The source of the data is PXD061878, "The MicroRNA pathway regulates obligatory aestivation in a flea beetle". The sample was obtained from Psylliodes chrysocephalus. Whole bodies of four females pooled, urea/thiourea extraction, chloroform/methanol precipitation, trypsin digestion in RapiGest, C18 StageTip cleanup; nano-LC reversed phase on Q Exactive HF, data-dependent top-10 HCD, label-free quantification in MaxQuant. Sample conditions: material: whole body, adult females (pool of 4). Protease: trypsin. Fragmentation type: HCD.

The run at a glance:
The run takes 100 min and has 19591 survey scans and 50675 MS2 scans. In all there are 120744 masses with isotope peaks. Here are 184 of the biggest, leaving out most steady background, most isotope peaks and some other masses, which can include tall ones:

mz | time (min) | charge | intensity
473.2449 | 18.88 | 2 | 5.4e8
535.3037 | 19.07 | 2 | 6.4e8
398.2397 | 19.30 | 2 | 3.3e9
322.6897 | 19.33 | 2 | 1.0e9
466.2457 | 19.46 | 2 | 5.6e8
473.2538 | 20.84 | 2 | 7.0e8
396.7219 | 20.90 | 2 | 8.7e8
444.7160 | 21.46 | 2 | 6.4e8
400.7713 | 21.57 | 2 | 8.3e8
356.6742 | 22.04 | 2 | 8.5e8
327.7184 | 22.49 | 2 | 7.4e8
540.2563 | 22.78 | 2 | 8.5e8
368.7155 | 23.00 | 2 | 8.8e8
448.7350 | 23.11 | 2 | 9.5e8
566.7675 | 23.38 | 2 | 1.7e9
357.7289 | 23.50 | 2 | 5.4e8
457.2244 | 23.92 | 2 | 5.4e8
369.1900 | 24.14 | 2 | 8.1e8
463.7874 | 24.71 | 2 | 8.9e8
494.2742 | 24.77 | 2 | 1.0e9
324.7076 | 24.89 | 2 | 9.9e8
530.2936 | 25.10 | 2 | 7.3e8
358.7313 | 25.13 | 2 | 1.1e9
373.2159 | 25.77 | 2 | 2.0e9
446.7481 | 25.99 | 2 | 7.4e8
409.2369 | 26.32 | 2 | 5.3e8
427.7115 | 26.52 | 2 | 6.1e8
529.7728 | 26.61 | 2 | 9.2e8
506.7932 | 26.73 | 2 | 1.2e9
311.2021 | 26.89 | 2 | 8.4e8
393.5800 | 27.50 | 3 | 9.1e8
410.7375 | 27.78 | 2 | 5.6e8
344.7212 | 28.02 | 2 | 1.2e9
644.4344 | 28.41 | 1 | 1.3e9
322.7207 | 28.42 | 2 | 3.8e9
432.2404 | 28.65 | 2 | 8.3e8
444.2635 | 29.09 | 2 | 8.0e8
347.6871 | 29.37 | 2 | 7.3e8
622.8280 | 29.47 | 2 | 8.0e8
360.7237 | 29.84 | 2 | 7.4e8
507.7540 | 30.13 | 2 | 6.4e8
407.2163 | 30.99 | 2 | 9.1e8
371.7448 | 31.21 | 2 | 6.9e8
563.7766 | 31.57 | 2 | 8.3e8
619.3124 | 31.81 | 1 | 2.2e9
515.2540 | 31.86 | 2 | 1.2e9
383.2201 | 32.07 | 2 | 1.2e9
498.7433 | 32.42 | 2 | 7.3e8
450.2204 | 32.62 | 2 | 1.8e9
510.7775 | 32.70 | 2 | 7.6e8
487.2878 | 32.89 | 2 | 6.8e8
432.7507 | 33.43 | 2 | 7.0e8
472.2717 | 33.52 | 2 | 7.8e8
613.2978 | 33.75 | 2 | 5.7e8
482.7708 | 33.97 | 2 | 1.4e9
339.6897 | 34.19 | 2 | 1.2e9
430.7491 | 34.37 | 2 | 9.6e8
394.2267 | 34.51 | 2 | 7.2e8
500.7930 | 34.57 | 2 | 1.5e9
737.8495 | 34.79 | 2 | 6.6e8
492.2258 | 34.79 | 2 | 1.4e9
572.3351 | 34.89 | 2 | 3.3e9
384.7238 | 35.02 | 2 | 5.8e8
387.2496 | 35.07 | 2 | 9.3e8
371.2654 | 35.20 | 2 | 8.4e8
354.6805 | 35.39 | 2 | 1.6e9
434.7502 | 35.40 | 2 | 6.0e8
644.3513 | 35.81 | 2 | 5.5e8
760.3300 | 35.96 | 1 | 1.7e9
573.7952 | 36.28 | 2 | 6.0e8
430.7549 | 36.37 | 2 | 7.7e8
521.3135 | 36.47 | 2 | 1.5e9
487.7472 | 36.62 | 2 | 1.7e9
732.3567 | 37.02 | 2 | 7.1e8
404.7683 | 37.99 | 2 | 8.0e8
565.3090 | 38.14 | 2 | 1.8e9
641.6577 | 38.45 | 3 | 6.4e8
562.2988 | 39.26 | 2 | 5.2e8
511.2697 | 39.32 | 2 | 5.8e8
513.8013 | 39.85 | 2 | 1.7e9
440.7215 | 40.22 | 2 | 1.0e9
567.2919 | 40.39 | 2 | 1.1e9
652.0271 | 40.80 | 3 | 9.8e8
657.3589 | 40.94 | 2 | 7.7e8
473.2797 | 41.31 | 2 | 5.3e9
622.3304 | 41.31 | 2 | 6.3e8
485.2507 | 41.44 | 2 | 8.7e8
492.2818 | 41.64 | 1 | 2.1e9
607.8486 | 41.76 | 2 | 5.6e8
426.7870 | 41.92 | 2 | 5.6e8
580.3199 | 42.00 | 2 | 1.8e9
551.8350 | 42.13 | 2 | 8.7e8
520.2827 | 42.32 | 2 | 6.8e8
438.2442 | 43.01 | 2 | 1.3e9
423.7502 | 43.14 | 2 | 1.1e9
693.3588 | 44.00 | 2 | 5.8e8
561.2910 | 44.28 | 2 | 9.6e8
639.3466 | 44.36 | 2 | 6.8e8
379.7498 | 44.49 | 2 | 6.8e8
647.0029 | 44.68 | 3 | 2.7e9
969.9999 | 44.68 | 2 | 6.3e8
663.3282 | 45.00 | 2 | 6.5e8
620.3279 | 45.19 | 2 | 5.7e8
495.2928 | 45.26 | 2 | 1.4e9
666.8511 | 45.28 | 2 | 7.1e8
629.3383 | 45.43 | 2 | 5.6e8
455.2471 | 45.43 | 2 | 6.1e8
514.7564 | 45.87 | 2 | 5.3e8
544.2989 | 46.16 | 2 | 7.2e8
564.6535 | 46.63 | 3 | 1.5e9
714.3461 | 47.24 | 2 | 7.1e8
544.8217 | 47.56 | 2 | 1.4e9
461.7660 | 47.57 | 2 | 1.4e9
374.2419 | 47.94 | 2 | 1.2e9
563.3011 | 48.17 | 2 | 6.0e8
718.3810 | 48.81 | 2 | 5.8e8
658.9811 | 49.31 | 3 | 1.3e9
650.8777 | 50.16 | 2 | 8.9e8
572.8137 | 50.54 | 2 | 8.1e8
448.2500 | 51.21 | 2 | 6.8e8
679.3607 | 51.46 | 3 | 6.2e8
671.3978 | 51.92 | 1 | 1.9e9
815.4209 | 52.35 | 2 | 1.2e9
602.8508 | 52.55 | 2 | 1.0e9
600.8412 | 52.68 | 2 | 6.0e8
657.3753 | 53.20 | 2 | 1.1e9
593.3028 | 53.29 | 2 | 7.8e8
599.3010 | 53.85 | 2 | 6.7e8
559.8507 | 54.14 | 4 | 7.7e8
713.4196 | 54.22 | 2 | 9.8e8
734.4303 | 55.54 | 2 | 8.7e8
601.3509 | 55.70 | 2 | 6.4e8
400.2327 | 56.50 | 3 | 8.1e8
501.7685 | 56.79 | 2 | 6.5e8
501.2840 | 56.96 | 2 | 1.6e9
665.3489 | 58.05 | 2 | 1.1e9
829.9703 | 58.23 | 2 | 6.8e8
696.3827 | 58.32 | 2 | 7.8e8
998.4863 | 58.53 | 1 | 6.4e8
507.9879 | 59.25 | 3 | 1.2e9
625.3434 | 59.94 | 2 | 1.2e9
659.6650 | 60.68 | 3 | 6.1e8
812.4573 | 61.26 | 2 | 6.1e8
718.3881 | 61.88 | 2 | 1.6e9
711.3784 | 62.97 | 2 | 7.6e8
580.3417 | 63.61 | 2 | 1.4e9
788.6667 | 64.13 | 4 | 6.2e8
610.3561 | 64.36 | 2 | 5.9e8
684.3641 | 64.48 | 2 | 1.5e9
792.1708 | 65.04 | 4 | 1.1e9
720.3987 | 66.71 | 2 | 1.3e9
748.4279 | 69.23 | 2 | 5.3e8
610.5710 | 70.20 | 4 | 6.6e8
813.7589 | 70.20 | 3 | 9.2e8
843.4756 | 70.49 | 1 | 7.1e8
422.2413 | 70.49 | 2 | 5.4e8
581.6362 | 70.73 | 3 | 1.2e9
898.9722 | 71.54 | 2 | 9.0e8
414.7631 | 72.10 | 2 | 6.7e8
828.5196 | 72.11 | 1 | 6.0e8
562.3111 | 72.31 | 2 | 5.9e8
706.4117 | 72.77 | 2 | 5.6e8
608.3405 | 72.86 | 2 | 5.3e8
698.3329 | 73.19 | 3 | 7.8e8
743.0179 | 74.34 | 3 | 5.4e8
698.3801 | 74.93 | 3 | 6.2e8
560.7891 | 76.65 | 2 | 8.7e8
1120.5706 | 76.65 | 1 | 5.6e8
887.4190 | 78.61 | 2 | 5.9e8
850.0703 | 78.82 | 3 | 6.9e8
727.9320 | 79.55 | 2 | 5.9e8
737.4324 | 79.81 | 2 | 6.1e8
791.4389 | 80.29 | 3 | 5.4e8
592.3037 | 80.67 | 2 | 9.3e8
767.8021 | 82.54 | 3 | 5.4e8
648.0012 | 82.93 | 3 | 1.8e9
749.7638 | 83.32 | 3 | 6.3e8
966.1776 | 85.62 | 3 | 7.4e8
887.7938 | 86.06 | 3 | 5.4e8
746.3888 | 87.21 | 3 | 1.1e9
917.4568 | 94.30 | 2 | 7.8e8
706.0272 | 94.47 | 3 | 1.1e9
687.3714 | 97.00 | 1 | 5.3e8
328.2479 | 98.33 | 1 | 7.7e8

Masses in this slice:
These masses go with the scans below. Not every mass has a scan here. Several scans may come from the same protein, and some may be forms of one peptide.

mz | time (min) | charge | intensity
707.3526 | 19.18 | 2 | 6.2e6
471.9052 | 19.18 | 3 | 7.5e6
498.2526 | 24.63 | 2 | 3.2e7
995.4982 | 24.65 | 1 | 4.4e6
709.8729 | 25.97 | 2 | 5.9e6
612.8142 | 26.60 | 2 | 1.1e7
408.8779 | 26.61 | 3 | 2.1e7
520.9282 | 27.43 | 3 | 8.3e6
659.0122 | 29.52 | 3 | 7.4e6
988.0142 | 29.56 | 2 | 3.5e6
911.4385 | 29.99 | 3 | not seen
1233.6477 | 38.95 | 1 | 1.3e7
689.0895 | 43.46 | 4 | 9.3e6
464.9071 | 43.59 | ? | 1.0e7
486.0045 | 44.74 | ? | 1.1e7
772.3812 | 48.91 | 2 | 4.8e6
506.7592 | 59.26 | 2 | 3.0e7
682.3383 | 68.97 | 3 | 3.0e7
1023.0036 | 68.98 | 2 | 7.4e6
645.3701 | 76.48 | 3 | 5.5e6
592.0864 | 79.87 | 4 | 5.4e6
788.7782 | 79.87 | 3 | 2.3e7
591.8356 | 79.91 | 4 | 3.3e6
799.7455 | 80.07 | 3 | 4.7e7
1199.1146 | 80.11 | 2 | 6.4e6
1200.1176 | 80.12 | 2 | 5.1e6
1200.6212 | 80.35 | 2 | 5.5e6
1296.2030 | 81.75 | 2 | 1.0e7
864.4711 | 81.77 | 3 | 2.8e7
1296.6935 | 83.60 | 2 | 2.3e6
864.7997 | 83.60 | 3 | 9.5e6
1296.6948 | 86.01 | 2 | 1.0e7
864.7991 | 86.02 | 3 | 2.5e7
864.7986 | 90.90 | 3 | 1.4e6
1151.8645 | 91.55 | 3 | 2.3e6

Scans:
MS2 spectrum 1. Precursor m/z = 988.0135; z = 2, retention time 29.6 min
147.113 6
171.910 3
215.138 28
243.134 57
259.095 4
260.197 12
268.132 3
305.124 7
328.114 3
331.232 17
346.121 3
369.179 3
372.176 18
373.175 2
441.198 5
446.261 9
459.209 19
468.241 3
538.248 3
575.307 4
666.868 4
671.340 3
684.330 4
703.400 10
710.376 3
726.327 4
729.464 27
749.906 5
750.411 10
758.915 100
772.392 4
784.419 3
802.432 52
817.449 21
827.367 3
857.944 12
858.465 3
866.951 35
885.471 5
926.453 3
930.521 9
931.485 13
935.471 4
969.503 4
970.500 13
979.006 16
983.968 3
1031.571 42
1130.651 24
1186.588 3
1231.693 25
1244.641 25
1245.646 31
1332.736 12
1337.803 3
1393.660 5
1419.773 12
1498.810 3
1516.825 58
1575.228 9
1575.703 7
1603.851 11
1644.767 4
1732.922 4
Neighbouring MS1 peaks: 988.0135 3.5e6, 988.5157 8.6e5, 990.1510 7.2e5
Best candidate: LEESPSTTVTLNKEDALK
Conf.: 99%
Marked peaks: 758.915 = y_14 2+, 1516.825 = y_14, 243.134 = b_2, 802.432 = y_15 2+, 1031.571 = y_9, 866.951 = y_16 2+, 215.138 = a_2, 1231.693 = y_11, 1130.651 = y_10, 817.449 = y_7, 459.209 = b_4, 372.176 = b_3, 331.232 = y_3, 979.006 = p-H2O 2+, 931.485 = y_17 2+, 857.944 = y_16-H2O 2+, 260.197 = y_2, 1419.773 = y_13, 1332.736 = y_12, 1603.851 = y_15, 750.411 = y_14-NH3 2+, 703.400 = y_6, 930.521 = y_8, 446.261 = y_4, 147.113 = y_1, 749.906 = y_14-H2O 2+, 441.198 = b_4-H2O, 1732.922 = y_16, 726.327 = b_7-H2O, 666.868 = y_12 2+, 259.095 = internal EE, 575.307 = y_5, 827.367 = b_8-H2O, 1498.810 = y_14-H2O, 346.121 = internal EES, 926.453 = b_9-H2O, 328.114 = internal EES-H2O, 538.248 = b_5-H2O, 373.175 = internal KED

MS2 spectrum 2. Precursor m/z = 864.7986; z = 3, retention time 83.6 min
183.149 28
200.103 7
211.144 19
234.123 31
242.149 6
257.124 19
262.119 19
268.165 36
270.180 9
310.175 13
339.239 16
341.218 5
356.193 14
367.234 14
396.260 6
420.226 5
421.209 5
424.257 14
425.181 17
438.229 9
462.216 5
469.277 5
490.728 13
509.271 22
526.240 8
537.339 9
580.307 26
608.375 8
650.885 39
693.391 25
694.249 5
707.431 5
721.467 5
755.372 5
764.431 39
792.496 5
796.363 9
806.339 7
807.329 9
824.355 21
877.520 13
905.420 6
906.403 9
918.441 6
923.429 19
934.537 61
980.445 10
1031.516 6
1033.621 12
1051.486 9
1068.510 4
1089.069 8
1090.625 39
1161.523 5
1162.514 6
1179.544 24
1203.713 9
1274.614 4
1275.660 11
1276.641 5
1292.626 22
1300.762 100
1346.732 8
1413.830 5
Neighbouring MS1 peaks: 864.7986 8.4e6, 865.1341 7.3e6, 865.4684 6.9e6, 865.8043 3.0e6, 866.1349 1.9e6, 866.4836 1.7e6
Best candidate: NFYGGN(deam)GIVGAQIPLGVGIALAAQYK
Conf.: 90%
Marked peaks: 1300.762 = y_13, 934.537 = y_9, 764.431 = y_7, 1090.625 = y_11, 650.885 = y_13 2+, 268.165 = internal PLG, 234.123 = a_2, 183.149 = internal IP-CO, 580.307 = y_5, 693.391 = y_6, 1179.544 = b_12, 509.271 = y_4, 1292.626 = b_13, 824.355 = b_8, 257.124 = internal GAQ, 923.429 = b_9, 262.119 = b_2, 211.144 = internal IP, 425.181 = b_3, 367.234 = internal PLGV, 356.193 = internal VGAQ, 424.257 = internal PLGVG, 877.520 = y_8, 310.175 = y_2, 980.445 = b_10, 796.363 = a_8, 1203.713 = y_12, 537.339 = internal PLGVGI, 906.403 = b_9-NH3, 438.229 = y_3, 270.180 = internal GIV, 807.329 = b_8-NH3, 1051.486 = b_11, 806.339 = b_8-H2O, 200.103 = internal AQ, 1162.514 = b_12-NH3, 242.149 = internal QI, 905.420 = b_9-H2O, 421.209 = y_3-NH3, 341.218 = internal IVGA, 1413.830 = y_14, 420.226 = y_3-H2O, 1161.523 = b_12-H2O, 694.249 = b_7-NH3, 707.431 = y_14 2+, 1274.614 = b_13-H2O

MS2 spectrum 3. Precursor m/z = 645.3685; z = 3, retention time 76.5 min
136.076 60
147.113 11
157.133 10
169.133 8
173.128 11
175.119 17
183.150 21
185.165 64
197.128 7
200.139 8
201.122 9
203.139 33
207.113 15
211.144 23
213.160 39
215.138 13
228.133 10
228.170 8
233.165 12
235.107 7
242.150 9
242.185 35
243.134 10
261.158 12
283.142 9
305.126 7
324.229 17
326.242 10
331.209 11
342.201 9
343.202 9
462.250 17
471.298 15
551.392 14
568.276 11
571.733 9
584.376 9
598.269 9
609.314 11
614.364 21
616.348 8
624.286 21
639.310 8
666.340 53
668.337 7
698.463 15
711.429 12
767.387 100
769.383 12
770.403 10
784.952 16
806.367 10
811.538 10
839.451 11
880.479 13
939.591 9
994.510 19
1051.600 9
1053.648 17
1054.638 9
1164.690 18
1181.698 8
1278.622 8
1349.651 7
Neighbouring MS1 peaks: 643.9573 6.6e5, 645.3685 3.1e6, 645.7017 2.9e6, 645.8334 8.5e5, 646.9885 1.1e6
Best candidate: VILKPLEEELKEFYAL
Conf.: 99%
Marked peaks: 185.165 = a_2, 136.076 = imm Y, 213.160 = b_2, 203.139 = y_2, 994.510 = y_8-H2O, 1164.690 = b_10, 324.229 = b_6-NH3 2+, 784.952 = b_13 2+, 551.392 = b_5, 568.276 = internal KEFY, 326.242 = b_3, 770.403 = y_6, 1051.600 = b_9, 598.269 = internal PLEEE

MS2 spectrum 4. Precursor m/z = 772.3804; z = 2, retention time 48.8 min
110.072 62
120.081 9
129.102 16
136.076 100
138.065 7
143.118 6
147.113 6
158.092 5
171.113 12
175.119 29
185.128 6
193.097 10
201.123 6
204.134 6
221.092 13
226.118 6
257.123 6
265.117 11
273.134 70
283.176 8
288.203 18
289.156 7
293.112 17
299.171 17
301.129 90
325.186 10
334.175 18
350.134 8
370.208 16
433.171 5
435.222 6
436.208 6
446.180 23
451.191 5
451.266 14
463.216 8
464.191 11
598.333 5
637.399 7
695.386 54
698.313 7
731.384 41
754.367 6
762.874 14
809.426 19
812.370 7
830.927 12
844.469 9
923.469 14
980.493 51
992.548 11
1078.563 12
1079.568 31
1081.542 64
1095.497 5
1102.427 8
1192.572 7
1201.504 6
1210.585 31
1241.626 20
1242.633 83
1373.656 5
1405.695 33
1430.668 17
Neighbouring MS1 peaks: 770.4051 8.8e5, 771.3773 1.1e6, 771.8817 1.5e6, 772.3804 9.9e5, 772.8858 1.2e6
Best candidate: IGYETGNNPFYLR
Conf.: 99%
Marked peaks: 136.076 = imm Y, 1081.542 = y_9, 695.386 = y_5, 980.493 = y_8, 1210.585 = y_10, 175.119 = y_1, 809.426 = y_6, 288.203 = y_2, 334.175 = b_3, 1430.668 = y_12, 451.266 = y_3, 923.469 = y_7, 171.113 = b_2, 120.081 = imm F, 350.134 = internal GYE, 463.216 = b_4, 1192.572 = y_10-H2O, 435.222 = a_4, 143.118 = a_2, 598.333 = y_4, 158.092 = y_1-NH3, 1373.656 = y_11
Probably co-isolated: HYYSFIPFSAGPR, 2+, precursor 771.38. Ions: 301.129 = b_2, 464.191 = b_3, 731.384 = y_7, 844.469 = y_8, 1078.563 = y_10, 1241.626 = y_11

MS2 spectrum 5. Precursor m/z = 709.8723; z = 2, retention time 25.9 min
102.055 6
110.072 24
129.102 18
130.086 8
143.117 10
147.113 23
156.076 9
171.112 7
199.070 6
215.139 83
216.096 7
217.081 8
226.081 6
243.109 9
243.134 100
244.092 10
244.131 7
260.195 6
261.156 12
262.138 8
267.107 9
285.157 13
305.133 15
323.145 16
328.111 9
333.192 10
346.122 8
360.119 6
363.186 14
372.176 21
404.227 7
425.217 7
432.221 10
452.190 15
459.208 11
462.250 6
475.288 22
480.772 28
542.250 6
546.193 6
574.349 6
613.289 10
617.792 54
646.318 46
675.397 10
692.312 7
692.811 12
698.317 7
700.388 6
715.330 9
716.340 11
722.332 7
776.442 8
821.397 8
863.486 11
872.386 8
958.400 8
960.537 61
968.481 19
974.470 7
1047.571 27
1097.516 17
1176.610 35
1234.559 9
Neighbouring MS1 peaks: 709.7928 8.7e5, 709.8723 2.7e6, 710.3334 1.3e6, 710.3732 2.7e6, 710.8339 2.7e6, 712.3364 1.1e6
Against scan 1, this peptide measures about 556.28 Da lighter. The peaks in common include that scan's b_2, b_3, b_4 and y_1. Moved by the same mass, divided by the ion's charge: scan 1's y_9 to 475.288 (y_4 here), y_11 to 675.397 (y_6 here), y_13 to 863.486 (y_8 here), y_14 to 960.537 (y_9 here), y_14 2+ to 480.772 (y_9 2+ here).
Best candidate: LEESPSTTVTLNK
Conf.: 99%
Marked peaks: 243.134 = b_2, 215.139 = a_2, 960.537 = y_9, 1176.610 = y_11, 480.772 = y_9 2+, 1047.571 = y_10, 147.113 = y_1, 475.288 = y_4, 372.176 = b_3, 129.102 = y_1-H2O, 261.156 = y_2, 459.208 = b_4, 863.486 = y_8, 675.397 = y_6, 328.111 = internal EES-H2O, 346.122 = internal EES, 130.086 = y_1-NH3, 217.081 = internal ES, 244.131 = y_2-NH3, 199.070 = internal ES-H2O, 102.055 = imm E

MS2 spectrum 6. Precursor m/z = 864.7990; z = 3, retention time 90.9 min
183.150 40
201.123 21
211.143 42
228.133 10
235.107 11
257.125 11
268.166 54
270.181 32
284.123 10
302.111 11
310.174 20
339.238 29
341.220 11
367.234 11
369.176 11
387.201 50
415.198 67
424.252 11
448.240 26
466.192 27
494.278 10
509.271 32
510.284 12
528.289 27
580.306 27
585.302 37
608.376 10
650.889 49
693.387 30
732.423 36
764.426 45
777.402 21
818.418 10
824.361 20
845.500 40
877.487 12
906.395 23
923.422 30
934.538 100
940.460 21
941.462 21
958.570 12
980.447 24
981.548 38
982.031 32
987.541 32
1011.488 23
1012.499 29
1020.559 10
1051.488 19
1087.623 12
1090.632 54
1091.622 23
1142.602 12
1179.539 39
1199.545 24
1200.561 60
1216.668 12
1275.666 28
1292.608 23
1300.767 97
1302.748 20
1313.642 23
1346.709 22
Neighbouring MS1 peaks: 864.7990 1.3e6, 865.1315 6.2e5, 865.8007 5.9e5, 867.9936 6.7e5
The same precursor as scan 2, but 7 min later. Recurring here: scan 2's y_4, y_5, y_6, y_7, y_9, y_11, y_13 and y_13 2+.
Best candidate: NFYGGN(deam)GIVGAQIPLGVGIALAAQYK
Conf.: 80%
Other possibilities: N(deam)FYGGNGIVGAQIPLGVGIALAAQYK [15%]
These differ only in where the modification sits.
Marked peaks, assuming the first: 934.538 = y_9, 1300.767 = y_13, 268.166 = internal PLG, 1090.632 = y_11, 650.889 = y_13 2+, 764.426 = y_7, 1179.539 = b_12, 509.271 = y_4, 270.181 = internal GIV, 923.422 = b_9, 693.387 = y_6, 580.306 = y_5, 980.447 = b_10, 906.395 = b_9-NH3, 1292.608 = b_13, 310.174 = y_2, 824.361 = b_8, 1051.488 = b_11, 341.220 = internal IVGA, 257.125 = internal GAQ, 424.252 = internal PLGVG, 367.234 = internal PLGV, 228.133 = internal VGA

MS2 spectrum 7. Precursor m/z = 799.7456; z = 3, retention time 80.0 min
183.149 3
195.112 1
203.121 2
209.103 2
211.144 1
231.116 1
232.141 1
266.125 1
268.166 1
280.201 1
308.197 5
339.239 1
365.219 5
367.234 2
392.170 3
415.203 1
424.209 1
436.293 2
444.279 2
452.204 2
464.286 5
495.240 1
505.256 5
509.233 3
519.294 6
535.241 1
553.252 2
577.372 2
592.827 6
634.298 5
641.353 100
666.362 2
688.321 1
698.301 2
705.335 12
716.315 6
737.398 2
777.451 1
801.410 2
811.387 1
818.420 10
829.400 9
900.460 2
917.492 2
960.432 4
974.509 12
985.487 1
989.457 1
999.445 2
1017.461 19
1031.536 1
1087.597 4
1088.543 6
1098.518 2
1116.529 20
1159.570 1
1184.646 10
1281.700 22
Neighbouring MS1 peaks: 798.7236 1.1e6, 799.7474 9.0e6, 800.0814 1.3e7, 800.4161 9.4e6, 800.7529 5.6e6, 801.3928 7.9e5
Best candidate: AHGWTYLMGVPPIGVLAELC(cam)GR
Conf.: 99%
Marked peaks: 641.353 = y_12 2+, 1281.700 = y_12, 1116.529 = b_10, 1017.461 = b_9, 974.509 = y_9, 705.335 = y_6, 1184.646 = y_11, 818.420 = y_7, 829.400 = b_7, 716.315 = b_6, 592.827 = y_11 2+, 634.298 = y_5, 308.197 = internal PPI, 464.286 = internal PPIGV, 365.219 = internal PPIG, 505.256 = y_4, 960.432 = b_8, 1087.597 = y_10, 183.149 = internal PI-CO, 392.170 = y_3, 509.233 = b_9 2+, 553.252 = b_5, 917.492 = y_8, 801.410 = a_7, 900.460 = y_8-NH3, 1098.518 = b_10-H2O, 577.372 = internal PPIGVL, 999.445 = b_9-H2O, 452.204 = b_4, 698.301 = b_6-H2O, 209.103 = b_2, 367.234 = internal PIGV, 535.241 = b_5-H2O, 268.166 = internal PIG, 266.125 = b_3, 232.141 = y_2, 688.321 = a_6, 424.209 = a_4, 195.112 = internal PP, 811.387 = b_7-H2O, 211.144 = internal PI, 415.203 = b_7 2+

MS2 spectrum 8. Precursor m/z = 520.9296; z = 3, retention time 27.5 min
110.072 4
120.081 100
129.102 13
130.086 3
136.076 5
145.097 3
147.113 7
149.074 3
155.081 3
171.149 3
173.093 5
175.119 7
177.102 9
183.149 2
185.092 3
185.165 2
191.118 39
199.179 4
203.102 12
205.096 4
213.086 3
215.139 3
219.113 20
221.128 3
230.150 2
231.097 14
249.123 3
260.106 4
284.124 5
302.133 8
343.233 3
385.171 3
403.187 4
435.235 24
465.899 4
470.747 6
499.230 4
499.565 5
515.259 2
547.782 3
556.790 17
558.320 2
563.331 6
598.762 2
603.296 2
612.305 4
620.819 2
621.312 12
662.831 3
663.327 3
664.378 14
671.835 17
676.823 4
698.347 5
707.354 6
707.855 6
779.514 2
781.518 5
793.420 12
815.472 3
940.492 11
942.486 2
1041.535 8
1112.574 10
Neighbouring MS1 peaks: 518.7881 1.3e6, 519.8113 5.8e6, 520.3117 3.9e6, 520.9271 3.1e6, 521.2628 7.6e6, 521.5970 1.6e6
Best candidate: FATEATFETKPYR
Conf.: 99%
Marked peaks: 120.081 = imm F, 191.118 = a_2, 435.235 = y_3, 219.113 = b_2, 556.790 = y_9 2+, 671.835 = y_11 2+, 231.097 = internal TE, 664.378 = y_5, 793.420 = y_6, 203.102 = internal TE-CO, 621.312 = y_10 2+, 940.492 = y_7, 1112.574 = y_9, 1041.535 = y_8, 302.133 = internal ATE, 175.119 = y_1, 470.747 = y_7 2+, 563.331 = y_4, 707.855 = y_12 2+ isotope, 707.354 = y_12 2+, 173.093 = internal AT, 284.124 = internal ATE-H2O, 136.076 = imm Y, 698.347 = y_12-H2O 2+, 612.305 = b_11 2+, 213.086 = internal TE-H2O, 547.782 = y_9-H2O 2+, 249.123 = internal TF, 221.128 = internal TF-CO, 663.327 = y_11-NH3 2+, 155.081 = internal AT-H2O, 662.831 = y_11-H2O 2+, 145.097 = internal AT-CO, 230.150 = internal TK, 603.296 = b_11-H2O 2+

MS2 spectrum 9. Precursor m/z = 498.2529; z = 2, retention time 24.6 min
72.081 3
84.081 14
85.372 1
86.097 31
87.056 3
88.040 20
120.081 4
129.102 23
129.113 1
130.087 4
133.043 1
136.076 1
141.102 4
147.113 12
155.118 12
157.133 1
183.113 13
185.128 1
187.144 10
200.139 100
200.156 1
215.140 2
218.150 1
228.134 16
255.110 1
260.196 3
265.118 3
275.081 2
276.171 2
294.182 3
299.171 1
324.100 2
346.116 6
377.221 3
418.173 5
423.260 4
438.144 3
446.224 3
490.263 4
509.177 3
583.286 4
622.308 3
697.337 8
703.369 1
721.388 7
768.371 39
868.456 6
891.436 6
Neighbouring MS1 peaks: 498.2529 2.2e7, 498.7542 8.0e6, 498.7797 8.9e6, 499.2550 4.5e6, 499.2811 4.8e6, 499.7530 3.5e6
Best candidate: NIANC(cam)YLK
Conf.: 99%
Marked peaks: 200.139 = a_2, 768.371 = y_6, 86.097 = imm L/I, 129.102 = y_1-H2O, 228.134 = b_2, 84.081 = imm K-NH3, 147.113 = y_1, 697.337 = y_5, 346.116 = internal ANC(cam), 423.260 = y_3, 583.286 = y_4, 130.087 = y_1-NH3, 87.056 = a_1, 260.196 = y_2, 438.144 = internal NC(cam)Y, 324.100 = internal C(cam)Y, 275.081 = internal NC(cam), 133.043 = imm C(cam), 299.171 = b_3, 136.076 = imm Y, 157.133 = internal IA-CO, 185.128 = internal IA

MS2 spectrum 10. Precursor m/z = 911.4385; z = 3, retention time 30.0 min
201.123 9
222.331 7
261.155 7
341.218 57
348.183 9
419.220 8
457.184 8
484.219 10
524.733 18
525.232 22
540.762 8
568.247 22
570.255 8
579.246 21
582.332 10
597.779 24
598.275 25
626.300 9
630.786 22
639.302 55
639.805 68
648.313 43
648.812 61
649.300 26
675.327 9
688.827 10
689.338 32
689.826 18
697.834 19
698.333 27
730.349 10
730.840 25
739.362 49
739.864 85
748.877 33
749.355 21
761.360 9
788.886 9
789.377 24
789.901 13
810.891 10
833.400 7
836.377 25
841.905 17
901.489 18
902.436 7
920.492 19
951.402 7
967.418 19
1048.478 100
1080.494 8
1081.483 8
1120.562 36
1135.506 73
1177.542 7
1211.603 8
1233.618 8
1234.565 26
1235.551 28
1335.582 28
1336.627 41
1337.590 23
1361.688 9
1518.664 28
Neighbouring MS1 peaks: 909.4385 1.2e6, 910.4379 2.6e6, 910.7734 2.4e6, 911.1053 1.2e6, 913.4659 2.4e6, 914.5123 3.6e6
Best candidate: none found

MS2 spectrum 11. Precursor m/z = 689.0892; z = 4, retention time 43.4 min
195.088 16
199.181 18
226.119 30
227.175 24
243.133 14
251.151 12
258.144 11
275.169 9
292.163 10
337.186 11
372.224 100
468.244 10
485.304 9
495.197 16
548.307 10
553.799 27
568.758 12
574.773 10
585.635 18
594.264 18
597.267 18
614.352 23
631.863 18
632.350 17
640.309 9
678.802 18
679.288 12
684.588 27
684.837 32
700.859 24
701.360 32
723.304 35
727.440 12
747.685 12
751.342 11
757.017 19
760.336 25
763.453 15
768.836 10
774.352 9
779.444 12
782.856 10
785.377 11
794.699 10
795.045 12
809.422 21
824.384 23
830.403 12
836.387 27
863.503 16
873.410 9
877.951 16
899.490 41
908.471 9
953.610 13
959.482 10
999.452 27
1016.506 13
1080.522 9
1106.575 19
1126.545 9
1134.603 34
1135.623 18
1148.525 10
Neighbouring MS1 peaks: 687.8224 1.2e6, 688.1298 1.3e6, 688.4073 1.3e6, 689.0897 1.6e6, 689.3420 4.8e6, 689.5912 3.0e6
Best candidate: HGADNVEIYHGYYKPTEFFIPQK
Conf.: 99%
Marked peaks: 372.224 = y_3, 723.304 = b_7, 684.837 = p-NH3 4+, 226.119 = internal PQ, 553.799 = y_9 2+, 999.452 = b_9, 684.588 = p-H2O 4+, 836.387 = b_8, 760.336 = b_13 2+, 824.384 = b_14 2+, 809.422 = y_13 2+, 757.017 = b_19 3+, 1106.575 = y_9, 678.802 = b_12 2+, 585.635 = y_14 3+, 594.264 = b_6, 597.267 = b_11 2+, 877.951 = y_14 2+, 195.088 = b_2, 495.197 = b_5, 243.133 = internal EI, 568.758 = b_10 2+, 779.444 = y_6, 751.342 = b_13-H2O 2+, 258.144 = y_2-NH3, 959.482 = y_15 2+, 292.163 = internal YK, 794.699 = b_20 3+, 485.304 = y_4, 908.471 = y_7, 275.169 = y_2

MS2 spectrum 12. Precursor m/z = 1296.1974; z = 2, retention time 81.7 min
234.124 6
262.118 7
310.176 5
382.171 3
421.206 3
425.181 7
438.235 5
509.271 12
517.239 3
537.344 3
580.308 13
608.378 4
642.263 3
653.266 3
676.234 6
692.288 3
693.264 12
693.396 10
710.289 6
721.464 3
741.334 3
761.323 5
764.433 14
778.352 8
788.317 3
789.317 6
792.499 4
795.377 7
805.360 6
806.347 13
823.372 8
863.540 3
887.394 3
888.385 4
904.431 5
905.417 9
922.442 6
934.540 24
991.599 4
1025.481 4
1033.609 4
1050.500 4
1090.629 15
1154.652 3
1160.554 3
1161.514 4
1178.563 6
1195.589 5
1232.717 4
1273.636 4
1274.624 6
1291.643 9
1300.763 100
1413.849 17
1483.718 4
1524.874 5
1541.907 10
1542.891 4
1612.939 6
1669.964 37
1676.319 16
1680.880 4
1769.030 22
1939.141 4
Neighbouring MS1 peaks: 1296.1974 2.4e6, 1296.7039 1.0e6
Compared with scan 2, the neutral mass is about 0.99 Da lighter. Shared peaks include scan 2's y_4, y_5, y_6, y_7, y_9, y_11, y_13 and y_14. Shifted by that mass: that scan's b_8 to 823.372, b_9 to 922.442, b_11 to 1050.500, b_12 to 1178.563, b_13 to 1291.643.
Best candidate: NFYGGNGIVGAQIPLGVGIALAAQYK
Conf.: 99%
Marked peaks: 1300.763 = y_13, 1669.964 = y_17, 934.540 = y_9, 1769.030 = y_18, 1413.849 = y_14, 1090.629 = y_11, 764.433 = y_7, 580.308 = y_5, 806.347 = b_8-NH3, 693.264 = b_7-NH3, 509.271 = y_4, 1541.907 = y_15, 693.396 = y_6, 905.417 = b_9-NH3, 1291.643 = b_13, 823.372 = b_8, 425.181 = b_3, 262.118 = b_2, 795.377 = a_8, 1612.939 = y_16, 1274.624 = b_13-NH3, 710.289 = b_7, 922.442 = b_9, 1178.563 = b_12, 805.360 = b_8-H2O, 234.124 = a_2, 438.235 = y_3, 310.176 = y_2, 904.431 = b_9-H2O, 1524.874 = y_15-NH3, 1033.609 = y_10, 1050.500 = b_11, 1939.141 = y_20, 1273.636 = b_13-H2O, 653.266 = b_6, 421.206 = y_3-NH3, 1160.554 = b_12-H2O, 537.344 = internal PLGVGI

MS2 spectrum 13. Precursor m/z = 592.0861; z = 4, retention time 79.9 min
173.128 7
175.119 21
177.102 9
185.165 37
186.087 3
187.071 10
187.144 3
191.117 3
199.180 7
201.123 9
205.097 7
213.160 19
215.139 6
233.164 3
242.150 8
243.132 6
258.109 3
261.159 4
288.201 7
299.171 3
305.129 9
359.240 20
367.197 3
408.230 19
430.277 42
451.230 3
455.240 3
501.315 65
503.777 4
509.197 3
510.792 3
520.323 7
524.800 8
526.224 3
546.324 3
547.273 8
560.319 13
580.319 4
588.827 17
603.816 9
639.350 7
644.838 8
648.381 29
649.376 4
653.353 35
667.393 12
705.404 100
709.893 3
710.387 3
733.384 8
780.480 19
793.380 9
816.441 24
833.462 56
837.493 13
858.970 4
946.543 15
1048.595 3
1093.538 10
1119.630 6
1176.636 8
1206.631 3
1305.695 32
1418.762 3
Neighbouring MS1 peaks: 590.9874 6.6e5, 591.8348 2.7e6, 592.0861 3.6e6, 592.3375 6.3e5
Best candidate: VLGLHFIGPNAGEIIQGFAAAIR with an M+1 precursor
Conf.: 99%
Marked peaks: 705.404 = y_7, 501.315 = y_5, 833.462 = y_8, 430.277 = y_4, 185.165 = a_2, 653.353 = b_13 2+, 1305.695 = b_13, 648.381 = y_6, 816.441 = y_8-NH3, 175.119 = y_1, 359.240 = y_3, 780.480 = b_7, 213.160 = b_2, 588.827 = b_12 2+, 946.543 = y_9, 837.493 = b_8, 560.319 = b_11 2+, 667.393 = b_6, 187.071 = internal GE, 177.102 = internal GF-CO, 644.838 = b_13-NH3 2+, 242.150 = internal IQ, 524.800 = b_10 2+, 288.201 = y_2, 520.323 = b_5, 205.097 = internal GF, 1119.630 = b_11, 215.139 = internal EI-CO, 243.132 = internal EI, 649.376 = b_6-H2O, 858.970 = b_17 2+, 580.319 = b_12-NH3 2+, 261.159 = internal FI, 1418.762 = b_14, 1048.595 = b_10, 258.109 = internal AGE, 709.893 = b_14 2+, 186.087 = internal NA, 299.171 = internal IQG, 455.240 = internal GLHF, 233.164 = internal FI-CO

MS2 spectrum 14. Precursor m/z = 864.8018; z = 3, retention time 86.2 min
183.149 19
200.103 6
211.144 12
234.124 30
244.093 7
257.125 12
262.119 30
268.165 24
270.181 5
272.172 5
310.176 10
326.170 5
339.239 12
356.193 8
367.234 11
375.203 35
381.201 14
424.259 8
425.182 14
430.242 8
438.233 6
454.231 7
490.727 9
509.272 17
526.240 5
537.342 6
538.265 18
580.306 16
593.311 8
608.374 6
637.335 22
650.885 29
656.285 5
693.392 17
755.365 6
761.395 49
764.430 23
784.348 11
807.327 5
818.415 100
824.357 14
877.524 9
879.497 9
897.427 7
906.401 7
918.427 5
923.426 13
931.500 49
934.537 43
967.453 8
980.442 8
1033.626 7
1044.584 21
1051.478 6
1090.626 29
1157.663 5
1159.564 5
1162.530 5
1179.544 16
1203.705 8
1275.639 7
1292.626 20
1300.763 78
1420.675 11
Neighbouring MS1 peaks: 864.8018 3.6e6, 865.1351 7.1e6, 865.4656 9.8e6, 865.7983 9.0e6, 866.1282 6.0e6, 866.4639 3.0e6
The same precursor as scan 2, but 3 min later. The peaks in common include scan 2's y_5, y_6, y_7, y_9, y_11, y_12, y_13 and y_13 2+.
Best candidate: NFYGGN(deam)GIVGAQIPLGVGIALAAQYK
Conf.: 95%
Marked peaks: 1300.763 = y_13, 934.537 = y_9, 234.124 = a_2, 262.119 = b_2, 650.885 = y_13 2+, 1090.626 = y_11, 268.165 = internal PLG, 764.430 = y_7, 1292.626 = b_13, 183.149 = internal IP-CO, 509.272 = y_4, 693.392 = y_6, 1179.544 = b_12, 580.306 = y_5, 425.182 = b_3, 824.357 = b_8, 923.426 = b_9, 257.125 = internal GAQ, 211.144 = internal IP, 367.234 = internal PLGV, 310.176 = y_2, 980.442 = b_10, 424.259 = internal PLGVG, 356.193 = internal VGAQ, 1203.705 = y_12, 906.401 = b_9-NH3, 537.342 = internal PLGVGI, 1051.478 = b_11, 438.233 = y_3, 200.103 = internal AQ, 807.327 = b_8-NH3, 270.181 = internal GIV

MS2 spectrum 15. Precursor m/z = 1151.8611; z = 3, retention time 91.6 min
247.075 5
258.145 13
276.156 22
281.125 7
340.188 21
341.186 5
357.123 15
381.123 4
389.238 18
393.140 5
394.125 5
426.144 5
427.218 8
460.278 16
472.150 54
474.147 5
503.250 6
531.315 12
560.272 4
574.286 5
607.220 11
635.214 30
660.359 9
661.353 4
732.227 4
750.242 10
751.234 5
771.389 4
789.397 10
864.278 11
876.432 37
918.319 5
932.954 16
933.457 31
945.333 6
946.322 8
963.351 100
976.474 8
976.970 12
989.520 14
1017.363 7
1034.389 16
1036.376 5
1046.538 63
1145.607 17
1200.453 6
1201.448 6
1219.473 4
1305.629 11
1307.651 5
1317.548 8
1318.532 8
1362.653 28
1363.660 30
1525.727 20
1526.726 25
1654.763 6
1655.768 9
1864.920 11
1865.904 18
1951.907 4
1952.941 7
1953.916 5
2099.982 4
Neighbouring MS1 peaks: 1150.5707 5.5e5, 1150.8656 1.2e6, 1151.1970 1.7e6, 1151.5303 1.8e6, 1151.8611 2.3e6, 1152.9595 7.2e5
Best candidate: Q(deam)NMDYDNVATTVFSPLEYGC(cam)VGLSEEAAIEK with an M+2 precursor
Conf.: 75%
Other possibilities: QN(deam)MDYDNVATTVFSPLEYGC(cam)VGLSEEAAIEK with an M+2 precursor [10%]; something unlisted [15%]
Marked peaks, assuming the first: 963.351 = b_8-H2O, 1046.538 = y_10, 472.150 = b_4-H2O, 876.432 = y_8, 933.457 = y_17 2+ isotope, 1363.660 = y_13 isotope, 635.214 = b_5-H2O, 1362.653 = y_13, 1526.726 = y_14 isotope, 276.156 = y_2, 340.188 = internal PLE, 1525.727 = y_14, 389.238 = y_3, 1145.607 = y_11, 460.278 = y_4, 932.954 = y_17 2+, 1034.389 = b_9-H2O, 357.123 = b_3-H2O, 989.520 = y_9, 258.145 = y_2-H2O, 976.970 = y_18 2+ isotope, 531.315 = y_5, 1305.629 = y_12, 864.278 = b_7-H2O, 1864.920 = y_17, 789.397 = y_7, 750.242 = b_6-H2O, 660.359 = y_6, 1655.768 = y_15 isotope, 976.474 = y_18 2+, 427.218 = internal SPLE, 503.250 = internal PLEY, 1654.763 = y_15, 393.140 = internal YDN, 751.234 = b_6-NH3, 394.125 = internal DYD, 247.075 = internal MD, 381.123 = internal YGC(cam), 771.389 = y_7-H2O, 560.272 = internal PLEYG, 1951.907 = y_18

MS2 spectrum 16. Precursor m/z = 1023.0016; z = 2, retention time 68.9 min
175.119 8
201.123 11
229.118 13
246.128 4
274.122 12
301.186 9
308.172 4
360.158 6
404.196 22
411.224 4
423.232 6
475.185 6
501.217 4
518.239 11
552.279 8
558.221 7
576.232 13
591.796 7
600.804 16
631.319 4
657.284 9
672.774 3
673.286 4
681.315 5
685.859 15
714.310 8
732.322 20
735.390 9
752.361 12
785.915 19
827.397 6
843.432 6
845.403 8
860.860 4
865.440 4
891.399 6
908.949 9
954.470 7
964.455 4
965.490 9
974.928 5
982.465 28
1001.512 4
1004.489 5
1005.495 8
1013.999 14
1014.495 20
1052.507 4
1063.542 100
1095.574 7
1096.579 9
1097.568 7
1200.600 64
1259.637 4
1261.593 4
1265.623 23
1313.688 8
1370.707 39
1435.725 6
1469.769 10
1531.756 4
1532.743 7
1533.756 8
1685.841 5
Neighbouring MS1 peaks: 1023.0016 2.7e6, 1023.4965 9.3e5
Best candidate: DLMDTVGIHPTIAEEFTR
Conf.: 99%
Marked peaks: 1063.542 = y_9, 1200.600 = y_10, 1370.707 = y_12, 982.465 = b_9, 732.322 = b_7, 1014.495 = p-NH3 2+, 785.915 = y_14 2+, 600.804 = y_10 2+, 685.859 = y_12 2+, 1013.999 = p-H2O 2+, 229.118 = b_2, 576.232 = b_5, 752.361 = y_6, 201.123 = a_2, 1469.769 = y_13, 657.284 = b_6-H2O, 965.490 = y_17 2+, 735.390 = y_13 2+, 908.949 = y_16 2+, 552.279 = y_4, 1313.688 = y_11, 175.119 = y_1, 714.310 = b_7-H2O, 845.403 = b_8, 591.796 = y_10-H2O 2+, 558.221 = b_5-H2O, 954.470 = a_9, 475.185 = b_4, 423.232 = y_3, 827.397 = b_8-H2O, 360.158 = b_3, 843.432 = y_15 2+, 681.315 = y_5, 1685.841 = y_15, 308.172 = internal GIH, 865.440 = y_7, 964.455 = b_9-H2O

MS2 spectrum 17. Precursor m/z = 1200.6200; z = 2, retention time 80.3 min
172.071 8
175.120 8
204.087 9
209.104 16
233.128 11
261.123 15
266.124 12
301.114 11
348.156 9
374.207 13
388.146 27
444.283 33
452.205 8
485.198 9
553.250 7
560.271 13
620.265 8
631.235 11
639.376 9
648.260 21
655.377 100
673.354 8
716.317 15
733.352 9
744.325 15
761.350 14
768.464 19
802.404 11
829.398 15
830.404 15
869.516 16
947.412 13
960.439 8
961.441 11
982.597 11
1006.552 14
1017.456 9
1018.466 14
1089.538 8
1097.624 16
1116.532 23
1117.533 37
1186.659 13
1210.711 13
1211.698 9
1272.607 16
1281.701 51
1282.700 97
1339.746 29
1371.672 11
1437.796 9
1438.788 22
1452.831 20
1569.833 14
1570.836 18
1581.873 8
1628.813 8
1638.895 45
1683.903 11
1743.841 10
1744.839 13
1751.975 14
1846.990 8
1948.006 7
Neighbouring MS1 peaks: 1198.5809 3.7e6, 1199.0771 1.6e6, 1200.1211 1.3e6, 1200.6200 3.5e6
Best candidate: AHGWTYLMGVPPIGVLAELC(cam)GR with an M+3 precursor
Conf.: 90%
Marked peaks: 1282.700 = y_12 isotope, 1281.701 = y_12, 1117.533 = b_10 isotope, 1116.532 = b_10, 1438.788 = y_14 isotope, 209.104 = b_2, 830.404 = b_7 isotope, 716.317 = b_6, 829.398 = b_7, 1018.466 = b_9 isotope, 266.124 = b_3, 961.441 = b_8 isotope, 1017.456 = b_9, 1437.796 = y_14, 452.205 = b_4, 960.439 = b_8, 175.120 = y_1, 553.250 = b_5

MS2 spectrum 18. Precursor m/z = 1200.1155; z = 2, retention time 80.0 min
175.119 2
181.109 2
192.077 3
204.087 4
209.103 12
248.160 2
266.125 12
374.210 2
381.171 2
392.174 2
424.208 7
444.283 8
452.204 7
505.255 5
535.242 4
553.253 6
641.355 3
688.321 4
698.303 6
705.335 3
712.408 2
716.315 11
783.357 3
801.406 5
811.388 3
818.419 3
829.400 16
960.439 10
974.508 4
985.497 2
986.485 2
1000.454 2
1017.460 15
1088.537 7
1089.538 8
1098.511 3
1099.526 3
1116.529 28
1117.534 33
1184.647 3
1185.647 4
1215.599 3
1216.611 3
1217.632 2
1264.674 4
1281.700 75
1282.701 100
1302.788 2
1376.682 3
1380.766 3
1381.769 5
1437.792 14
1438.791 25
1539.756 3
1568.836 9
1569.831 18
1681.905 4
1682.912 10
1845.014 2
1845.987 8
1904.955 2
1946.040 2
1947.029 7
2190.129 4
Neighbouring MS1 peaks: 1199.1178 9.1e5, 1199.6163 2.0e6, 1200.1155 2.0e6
Best candidate: AHGWTYLMGVPPIGVLAELC(cam)GR with an M+2 precursor
Conf.: 99%
Marked peaks: 1282.701 = y_12 isotope, 1281.700 = y_12, 1117.534 = b_10 isotope, 1116.529 = b_10, 1438.791 = y_14 isotope, 1569.831 = y_15 isotope, 829.400 = b_7, 1017.460 = b_9, 1437.792 = y_14, 266.125 = b_3, 209.103 = b_2, 716.315 = b_6, 960.439 = b_8, 1682.912 = y_16 isotope, 1568.836 = y_15, 1089.538 = a_10 isotope, 1088.537 = a_10, 1947.029 = y_18 isotope, 452.204 = b_4, 424.208 = a_4, 698.303 = b_6-H2O, 553.253 = b_5, 1381.769 = y_13 isotope, 801.406 = a_7, 505.255 = y_4, 535.242 = b_5-H2O, 1185.647 = y_11 isotope, 974.508 = y_9, 1264.674 = y_12-NH3, 688.321 = a_6, 1681.905 = y_16, 1184.647 = y_11, 811.388 = b_7-H2O, 705.335 = y_6, 1380.766 = y_13, 641.355 = y_12 2+, 818.419 = y_7, 1098.511 = b_10-H2O, 392.174 = y_3, 175.119 = y_1, 181.109 = a_2, 1946.040 = y_18

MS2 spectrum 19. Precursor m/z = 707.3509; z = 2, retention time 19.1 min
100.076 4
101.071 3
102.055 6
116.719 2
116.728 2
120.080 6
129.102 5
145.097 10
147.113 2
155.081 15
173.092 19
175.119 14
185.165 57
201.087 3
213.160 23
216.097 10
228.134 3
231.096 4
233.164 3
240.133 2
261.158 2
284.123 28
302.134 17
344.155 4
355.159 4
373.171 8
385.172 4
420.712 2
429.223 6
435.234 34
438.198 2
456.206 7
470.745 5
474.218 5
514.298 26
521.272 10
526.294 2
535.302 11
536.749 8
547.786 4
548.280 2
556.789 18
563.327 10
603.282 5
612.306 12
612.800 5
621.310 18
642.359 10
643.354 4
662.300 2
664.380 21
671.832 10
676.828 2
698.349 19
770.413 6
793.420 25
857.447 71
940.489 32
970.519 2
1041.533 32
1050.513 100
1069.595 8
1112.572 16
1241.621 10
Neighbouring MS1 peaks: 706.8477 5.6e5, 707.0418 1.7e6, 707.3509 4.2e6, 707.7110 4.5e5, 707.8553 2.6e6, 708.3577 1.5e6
Compared with scan 8, this peptide measures about 147.08 Da lighter. Recurring here: scan 8's y_6, y_7, y_7 2+, y_8, y_9, y_9 2+, y_10 2+ and y_11 2+.
Best candidate: ATEATFETKPYR
Conf.: 99%
Marked peaks: 435.234 = y_3, 940.489 = y_7, 1041.533 = y_8, 284.123 = b_3-H2O, 793.420 = y_6, 664.380 = y_5, 173.092 = b_2, 698.349 = p-H2O 2+, 556.789 = y_9 2+, 621.310 = y_10 2+, 302.134 = b_3, 1112.572 = y_9, 155.081 = b_2-H2O, 175.119 = y_1, 612.306 = y_10-H2O 2+, 671.832 = y_11 2+, 1241.621 = y_10, 521.272 = y_8 2+, 145.097 = a_2, 563.327 = y_4, 373.171 = b_4, 456.206 = b_5-H2O, 102.055 = imm E, 120.080 = imm F, 612.800 = y_10-NH3 2+, 474.218 = b_5, 603.282 = b_6-H2O, 470.745 = y_7 2+, 355.159 = b_4-H2O, 547.786 = y_9-H2O 2+, 231.096 = internal TE, 201.087 = internal EA, 548.280 = y_9-NH3 2+

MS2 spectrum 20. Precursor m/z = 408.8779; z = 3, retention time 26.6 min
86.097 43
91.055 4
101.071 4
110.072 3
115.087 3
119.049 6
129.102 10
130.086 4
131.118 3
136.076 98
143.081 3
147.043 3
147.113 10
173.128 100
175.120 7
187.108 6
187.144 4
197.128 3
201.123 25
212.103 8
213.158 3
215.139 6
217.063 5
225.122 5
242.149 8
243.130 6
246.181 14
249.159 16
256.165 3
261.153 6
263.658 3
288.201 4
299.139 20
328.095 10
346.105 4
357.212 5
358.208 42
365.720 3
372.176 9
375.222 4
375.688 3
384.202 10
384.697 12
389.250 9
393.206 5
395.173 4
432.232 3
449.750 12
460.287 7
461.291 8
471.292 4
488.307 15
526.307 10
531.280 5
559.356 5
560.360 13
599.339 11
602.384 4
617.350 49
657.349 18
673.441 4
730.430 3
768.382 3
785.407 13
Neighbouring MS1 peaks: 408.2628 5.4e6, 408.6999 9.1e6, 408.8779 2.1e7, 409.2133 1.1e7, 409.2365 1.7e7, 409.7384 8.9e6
Best candidate: YYIQMHTIR
Conf.: 99%
Marked peaks: 136.076 = imm Y, 86.097 = imm L/I, 299.139 = a_2, 657.349 = y_5, 785.407 = y_6, 449.750 = y_7 2+, 384.697 = y_6-NH3 2+, 526.307 = y_4, 384.202 = y_6-H2O 2+, 389.250 = y_3, 175.120 = y_1, 531.280 = y_8 2+, 393.206 = y_6 2+, 101.071 = imm Q, 288.201 = y_2, 263.658 = y_4 2+, 110.072 = imm H, 768.382 = y_6-NH3
Probably co-isolated: SLEIEVK, 2+, precursor 409.24. Ions: 147.113 = y_1, 201.123 = b_2, 246.181 = y_2, 375.222 = y_3, 488.307 = y_4, 617.350 = y_5, 730.430 = y_6

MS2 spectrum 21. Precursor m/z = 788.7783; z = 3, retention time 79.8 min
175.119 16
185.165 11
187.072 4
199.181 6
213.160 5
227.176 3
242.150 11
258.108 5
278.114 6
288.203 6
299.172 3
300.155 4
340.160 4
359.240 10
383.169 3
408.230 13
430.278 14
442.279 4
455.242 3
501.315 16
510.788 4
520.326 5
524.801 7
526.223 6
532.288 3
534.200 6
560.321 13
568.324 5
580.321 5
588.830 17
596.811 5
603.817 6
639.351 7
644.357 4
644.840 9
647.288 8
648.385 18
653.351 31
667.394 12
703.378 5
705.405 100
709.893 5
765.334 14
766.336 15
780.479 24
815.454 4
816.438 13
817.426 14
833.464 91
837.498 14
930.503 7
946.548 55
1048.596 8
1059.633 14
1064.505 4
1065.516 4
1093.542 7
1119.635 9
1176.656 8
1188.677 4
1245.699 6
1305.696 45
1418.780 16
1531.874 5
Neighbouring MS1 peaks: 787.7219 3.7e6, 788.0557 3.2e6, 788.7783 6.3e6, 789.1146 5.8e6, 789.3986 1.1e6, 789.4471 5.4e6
Best candidate: VLGLHFIGPNAGEIIQGFAAAIR
Conf.: 99%
Marked peaks: 705.405 = y_7, 833.464 = y_8, 946.548 = y_9, 1305.696 = b_13, 653.351 = b_13 2+, 780.479 = b_7, 648.385 = y_6, 588.830 = b_12 2+, 175.119 = y_1, 501.315 = y_5, 1418.780 = b_14, 430.278 = y_4, 1059.633 = y_10, 837.498 = b_8, 816.438 = y_8-NH3, 560.321 = b_11 2+, 667.394 = b_6, 185.165 = a_2, 242.150 = internal IQ, 359.240 = y_3, 644.840 = b_13-NH3 2+, 1119.635 = b_11, 1048.596 = b_10, 1176.656 = b_12, 524.801 = b_10 2+, 199.181 = internal II-CO, 1245.699 = y_12, 288.203 = y_2, 213.160 = b_2, 709.893 = b_14 2+, 520.326 = b_5, 1531.874 = b_15, 580.321 = b_12-NH3 2+, 258.108 = internal AGE, 187.072 = internal GE, 300.155 = internal GEI, 340.160 = internal GPNA, 1188.677 = y_11, 299.172 = internal IQG, 227.176 = internal II, 455.242 = internal GLHF

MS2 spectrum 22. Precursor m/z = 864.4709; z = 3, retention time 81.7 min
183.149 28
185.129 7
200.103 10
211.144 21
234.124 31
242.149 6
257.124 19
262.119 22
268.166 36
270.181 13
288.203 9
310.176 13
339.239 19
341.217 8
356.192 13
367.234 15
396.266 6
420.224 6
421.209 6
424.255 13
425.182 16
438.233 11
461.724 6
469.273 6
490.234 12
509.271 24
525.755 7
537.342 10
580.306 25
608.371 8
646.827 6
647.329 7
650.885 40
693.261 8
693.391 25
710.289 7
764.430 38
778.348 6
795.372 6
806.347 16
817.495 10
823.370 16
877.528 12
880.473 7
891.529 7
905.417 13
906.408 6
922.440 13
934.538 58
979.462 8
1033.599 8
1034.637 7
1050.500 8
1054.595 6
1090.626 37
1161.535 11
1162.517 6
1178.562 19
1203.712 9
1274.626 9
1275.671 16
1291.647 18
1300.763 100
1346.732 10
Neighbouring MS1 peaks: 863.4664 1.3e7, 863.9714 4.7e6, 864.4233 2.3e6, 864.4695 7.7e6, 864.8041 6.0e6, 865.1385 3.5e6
Same neutral mass as scan 12, at another charge and at about the same time. Shared peaks include that scan's y_4, y_5, y_6, y_7, y_9, y_10, y_11 and y_13.
Best candidate: NFYGGNGIVGAQIPLGVGIALAAQYK
Conf.: 99%
Marked peaks: 1300.763 = y_13, 934.538 = y_9, 650.885 = y_13 2+, 764.430 = y_7, 1090.626 = y_11, 268.166 = internal PLG, 234.124 = a_2, 183.149 = internal IP-CO, 580.306 = y_5, 693.391 = y_6, 509.271 = y_4, 262.119 = b_2, 211.144 = internal IP, 1178.562 = b_12, 257.124 = internal GAQ, 1291.647 = b_13, 425.182 = b_3, 823.370 = b_8, 806.347 = b_8-NH3, 367.234 = internal PLGV, 356.192 = internal VGAQ, 310.176 = y_2, 922.440 = b_9, 270.181 = internal GIV, 905.417 = b_9-NH3, 424.255 = internal PLGVG, 1161.535 = b_12-NH3, 438.233 = y_3, 537.342 = internal PLGVGI, 200.103 = internal AQ, 1274.626 = b_13-NH3, 1203.712 = y_12, 1033.599 = y_10, 1050.500 = b_11, 979.462 = b_10, 693.261 = b_7-NH3, 341.217 = internal IVGA, 185.129 = internal IA, 710.289 = b_7, 420.224 = y_3-H2O, 421.209 = y_3-NH3, 242.149 = internal QI

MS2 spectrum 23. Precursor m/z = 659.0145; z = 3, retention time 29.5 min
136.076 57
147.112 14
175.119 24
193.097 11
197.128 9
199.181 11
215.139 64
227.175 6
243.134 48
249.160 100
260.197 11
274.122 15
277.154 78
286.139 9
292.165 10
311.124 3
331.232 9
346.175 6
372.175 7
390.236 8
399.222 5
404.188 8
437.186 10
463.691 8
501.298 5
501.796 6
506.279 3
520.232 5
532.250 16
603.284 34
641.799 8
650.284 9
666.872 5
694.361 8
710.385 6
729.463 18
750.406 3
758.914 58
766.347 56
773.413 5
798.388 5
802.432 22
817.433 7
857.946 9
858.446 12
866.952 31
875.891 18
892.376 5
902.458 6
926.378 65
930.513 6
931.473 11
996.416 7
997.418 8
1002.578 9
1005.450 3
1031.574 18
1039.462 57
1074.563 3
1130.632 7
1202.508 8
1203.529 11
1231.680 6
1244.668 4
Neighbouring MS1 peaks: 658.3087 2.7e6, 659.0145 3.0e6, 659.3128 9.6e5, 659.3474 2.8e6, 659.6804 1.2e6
Same neutral mass as scan 1, in a different charge state and at about the same time. Recurring here: scan 1's y_9, y_10, y_11, y_12 2+, y_14 2+, y_15 2+, y_16 2+ and y_17 2+.
Best candidate: LEESPSTTVTLNKEDALK
Conf.: 99%
Marked peaks: 215.139 = a_2, 758.914 = y_14 2+, 243.134 = b_2, 866.952 = y_16 2+, 802.432 = y_15 2+, 1031.574 = y_9, 147.112 = y_1, 858.446 = y_16-NH3 2+, 931.473 = y_17 2+, 260.197 = y_2, 857.946 = y_16-H2O 2+, 286.139 = internal PST, 331.232 = y_3, 817.433 = y_7, 372.175 = b_3, 1130.632 = y_10, 1231.680 = y_11, 710.385 = y_13 2+, 930.513 = y_8, 666.872 = y_12 2+, 750.406 = y_14-NH3 2+

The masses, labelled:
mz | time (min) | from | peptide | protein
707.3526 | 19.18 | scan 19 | ATEATFETKPYR | Pyruvate dehydrogenase E1 component subunit alpha (A0A9P0CGI7)
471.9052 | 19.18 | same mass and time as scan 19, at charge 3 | ATEATFETKPYR | Pyruvate dehydrogenase E1 component subunit alpha (A0A9P0CGI7)
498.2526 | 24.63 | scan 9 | NIANC(cam)YLK | thioredoxin-disulfide reductase (NADPH) (A0A9P0GGZ1)
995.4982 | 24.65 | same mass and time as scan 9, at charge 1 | NIANC(cam)YLK | thioredoxin-disulfide reductase (NADPH) (A0A9P0GGZ1)
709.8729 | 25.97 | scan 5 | LEESPSTTVTLNK | Pyruvate dehydrogenase E1 component subunit alpha (A0A9P0CGI7)
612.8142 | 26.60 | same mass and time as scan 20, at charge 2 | YYIQMHTIR | Pyruvate dehydrogenase E1 component subunit alpha (A0A9P0CGI7)
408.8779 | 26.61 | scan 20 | YYIQMHTIR | Pyruvate dehydrogenase E1 component subunit alpha (A0A9P0CGI7)
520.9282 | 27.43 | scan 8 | FATEATFETKPYR | Pyruvate dehydrogenase E1 component subunit alpha (A0A9P0CGI7)
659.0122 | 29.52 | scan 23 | LEESPSTTVTLNKEDALK | Pyruvate dehydrogenase E1 component subunit alpha (A0A9P0CGI7)
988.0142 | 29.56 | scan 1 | LEESPSTTVTLNKEDALK | Pyruvate dehydrogenase E1 component subunit alpha (A0A9P0CGI7)
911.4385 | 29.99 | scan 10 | no label | -
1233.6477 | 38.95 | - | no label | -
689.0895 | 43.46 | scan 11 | HGADNVEIYHGYYKPTEFFIPQK | thioredoxin-disulfide reductase (NADPH) (A0A9P0GGZ1)
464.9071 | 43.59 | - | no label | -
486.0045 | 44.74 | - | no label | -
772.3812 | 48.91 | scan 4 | IGYETGNNPFYLR | Large ribosomal subunit protein uL15m (A0A9P0D053)
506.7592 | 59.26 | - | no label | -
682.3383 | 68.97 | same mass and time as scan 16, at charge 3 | DLMDTVGIHPTIAEEFTR | thioredoxin-disulfide reductase (NADPH) (A0A9P0GGZ1)
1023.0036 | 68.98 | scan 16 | DLMDTVGIHPTIAEEFTR | thioredoxin-disulfide reductase (NADPH) (A0A9P0GGZ1)
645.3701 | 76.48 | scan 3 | VILKPLEEELKEFYAL | Large ribosomal subunit protein uL15m (A0A9P0D053)
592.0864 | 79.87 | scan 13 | VLGLHFIGPNAGEIIQGFAAAIR with an M+1 precursor | thioredoxin-disulfide reductase (NADPH) (A0A9P0GGZ1)
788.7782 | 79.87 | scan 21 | VLGLHFIGPNAGEIIQGFAAAIR | thioredoxin-disulfide reductase (NADPH) (A0A9P0GGZ1)
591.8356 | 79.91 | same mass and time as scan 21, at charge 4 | VLGLHFIGPNAGEIIQGFAAAIR | thioredoxin-disulfide reductase (NADPH) (A0A9P0GGZ1)
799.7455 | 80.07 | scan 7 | AHGWTYLMGVPPIGVLAELC(cam)GR | Pyruvate dehydrogenase E1 component subunit alpha (A0A9P0CGI7)
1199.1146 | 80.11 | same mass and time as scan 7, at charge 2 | AHGWTYLMGVPPIGVLAELC(cam)GR | Pyruvate dehydrogenase E1 component subunit alpha (A0A9P0CGI7)
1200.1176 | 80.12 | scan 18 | AHGWTYLMGVPPIGVLAELC(cam)GR with an M+2 precursor | Pyruvate dehydrogenase E1 component subunit alpha (A0A9P0CGI7)
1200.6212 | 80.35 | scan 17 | AHGWTYLMGVPPIGVLAELC(cam)GR with an M+3 precursor | Pyruvate dehydrogenase E1 component subunit alpha (A0A9P0CGI7)
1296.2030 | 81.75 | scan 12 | NFYGGNGIVGAQIPLGVGIALAAQYK | Pyruvate dehydrogenase E1 component subunit alpha (A0A9P0CGI7)
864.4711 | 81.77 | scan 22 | NFYGGNGIVGAQIPLGVGIALAAQYK | Pyruvate dehydrogenase E1 component subunit alpha (A0A9P0CGI7)
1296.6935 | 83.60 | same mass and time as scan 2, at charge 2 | NFYGGN(deam)GIVGAQIPLGVGIALAAQYK | Pyruvate dehydrogenase E1 component subunit alpha (A0A9P0CGI7)
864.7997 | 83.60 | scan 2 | NFYGGN(deam)GIVGAQIPLGVGIALAAQYK | Pyruvate dehydrogenase E1 component subunit alpha (A0A9P0CGI7)
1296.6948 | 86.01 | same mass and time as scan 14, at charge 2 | NFYGGN(deam)GIVGAQIPLGVGIALAAQYK | Pyruvate dehydrogenase E1 component subunit alpha (A0A9P0CGI7)
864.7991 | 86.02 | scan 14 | NFYGGN(deam)GIVGAQIPLGVGIALAAQYK | Pyruvate dehydrogenase E1 component subunit alpha (A0A9P0CGI7)
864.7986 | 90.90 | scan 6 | NFYGGN(deam)GIVGAQIPLGVGIALAAQYK (site uncertain) | Pyruvate dehydrogenase E1 component subunit alpha (A0A9P0CGI7)
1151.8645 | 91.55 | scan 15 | Q(deam)NMDYDNVATTVFSPLEYGC(cam)VGLSEEAAIEK with an M+2 precursor (uncertain) | thioredoxin-disulfide reductase (NADPH) (A0A9P0GGZ1), if the peptide is right

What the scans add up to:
- Scans 1, 2, 5, 6, 7, 8, 12, 14, 17, 18, 19, 20, 22 and 23: 7 peptides of Pyruvate dehydrogenase E1 component subunit alpha (PSYICH_LOCUS2013, A0A9P0CGI7). These scans cover residues 29-41, 45-71, 119-140 and 158-183 of its 396 residues.
- Scans 3 and 4: 2 peptides of Large ribosomal subunit protein uL15m (PSYICH_LOCUS8606, A0A9P0D053). These scans cover residues 61-73 and 276-291 of its 291 residues.
- Scans 9, 11, 13, 16 and 21: 4 peptides of thioredoxin-disulfide reductase (NADPH) (PSYICH_LOCUS8574, A0A9P0GGZ1). These scans cover residues 435-465, 476-498 and 505-522 of its 540 residues. Scan 15 may belong here too.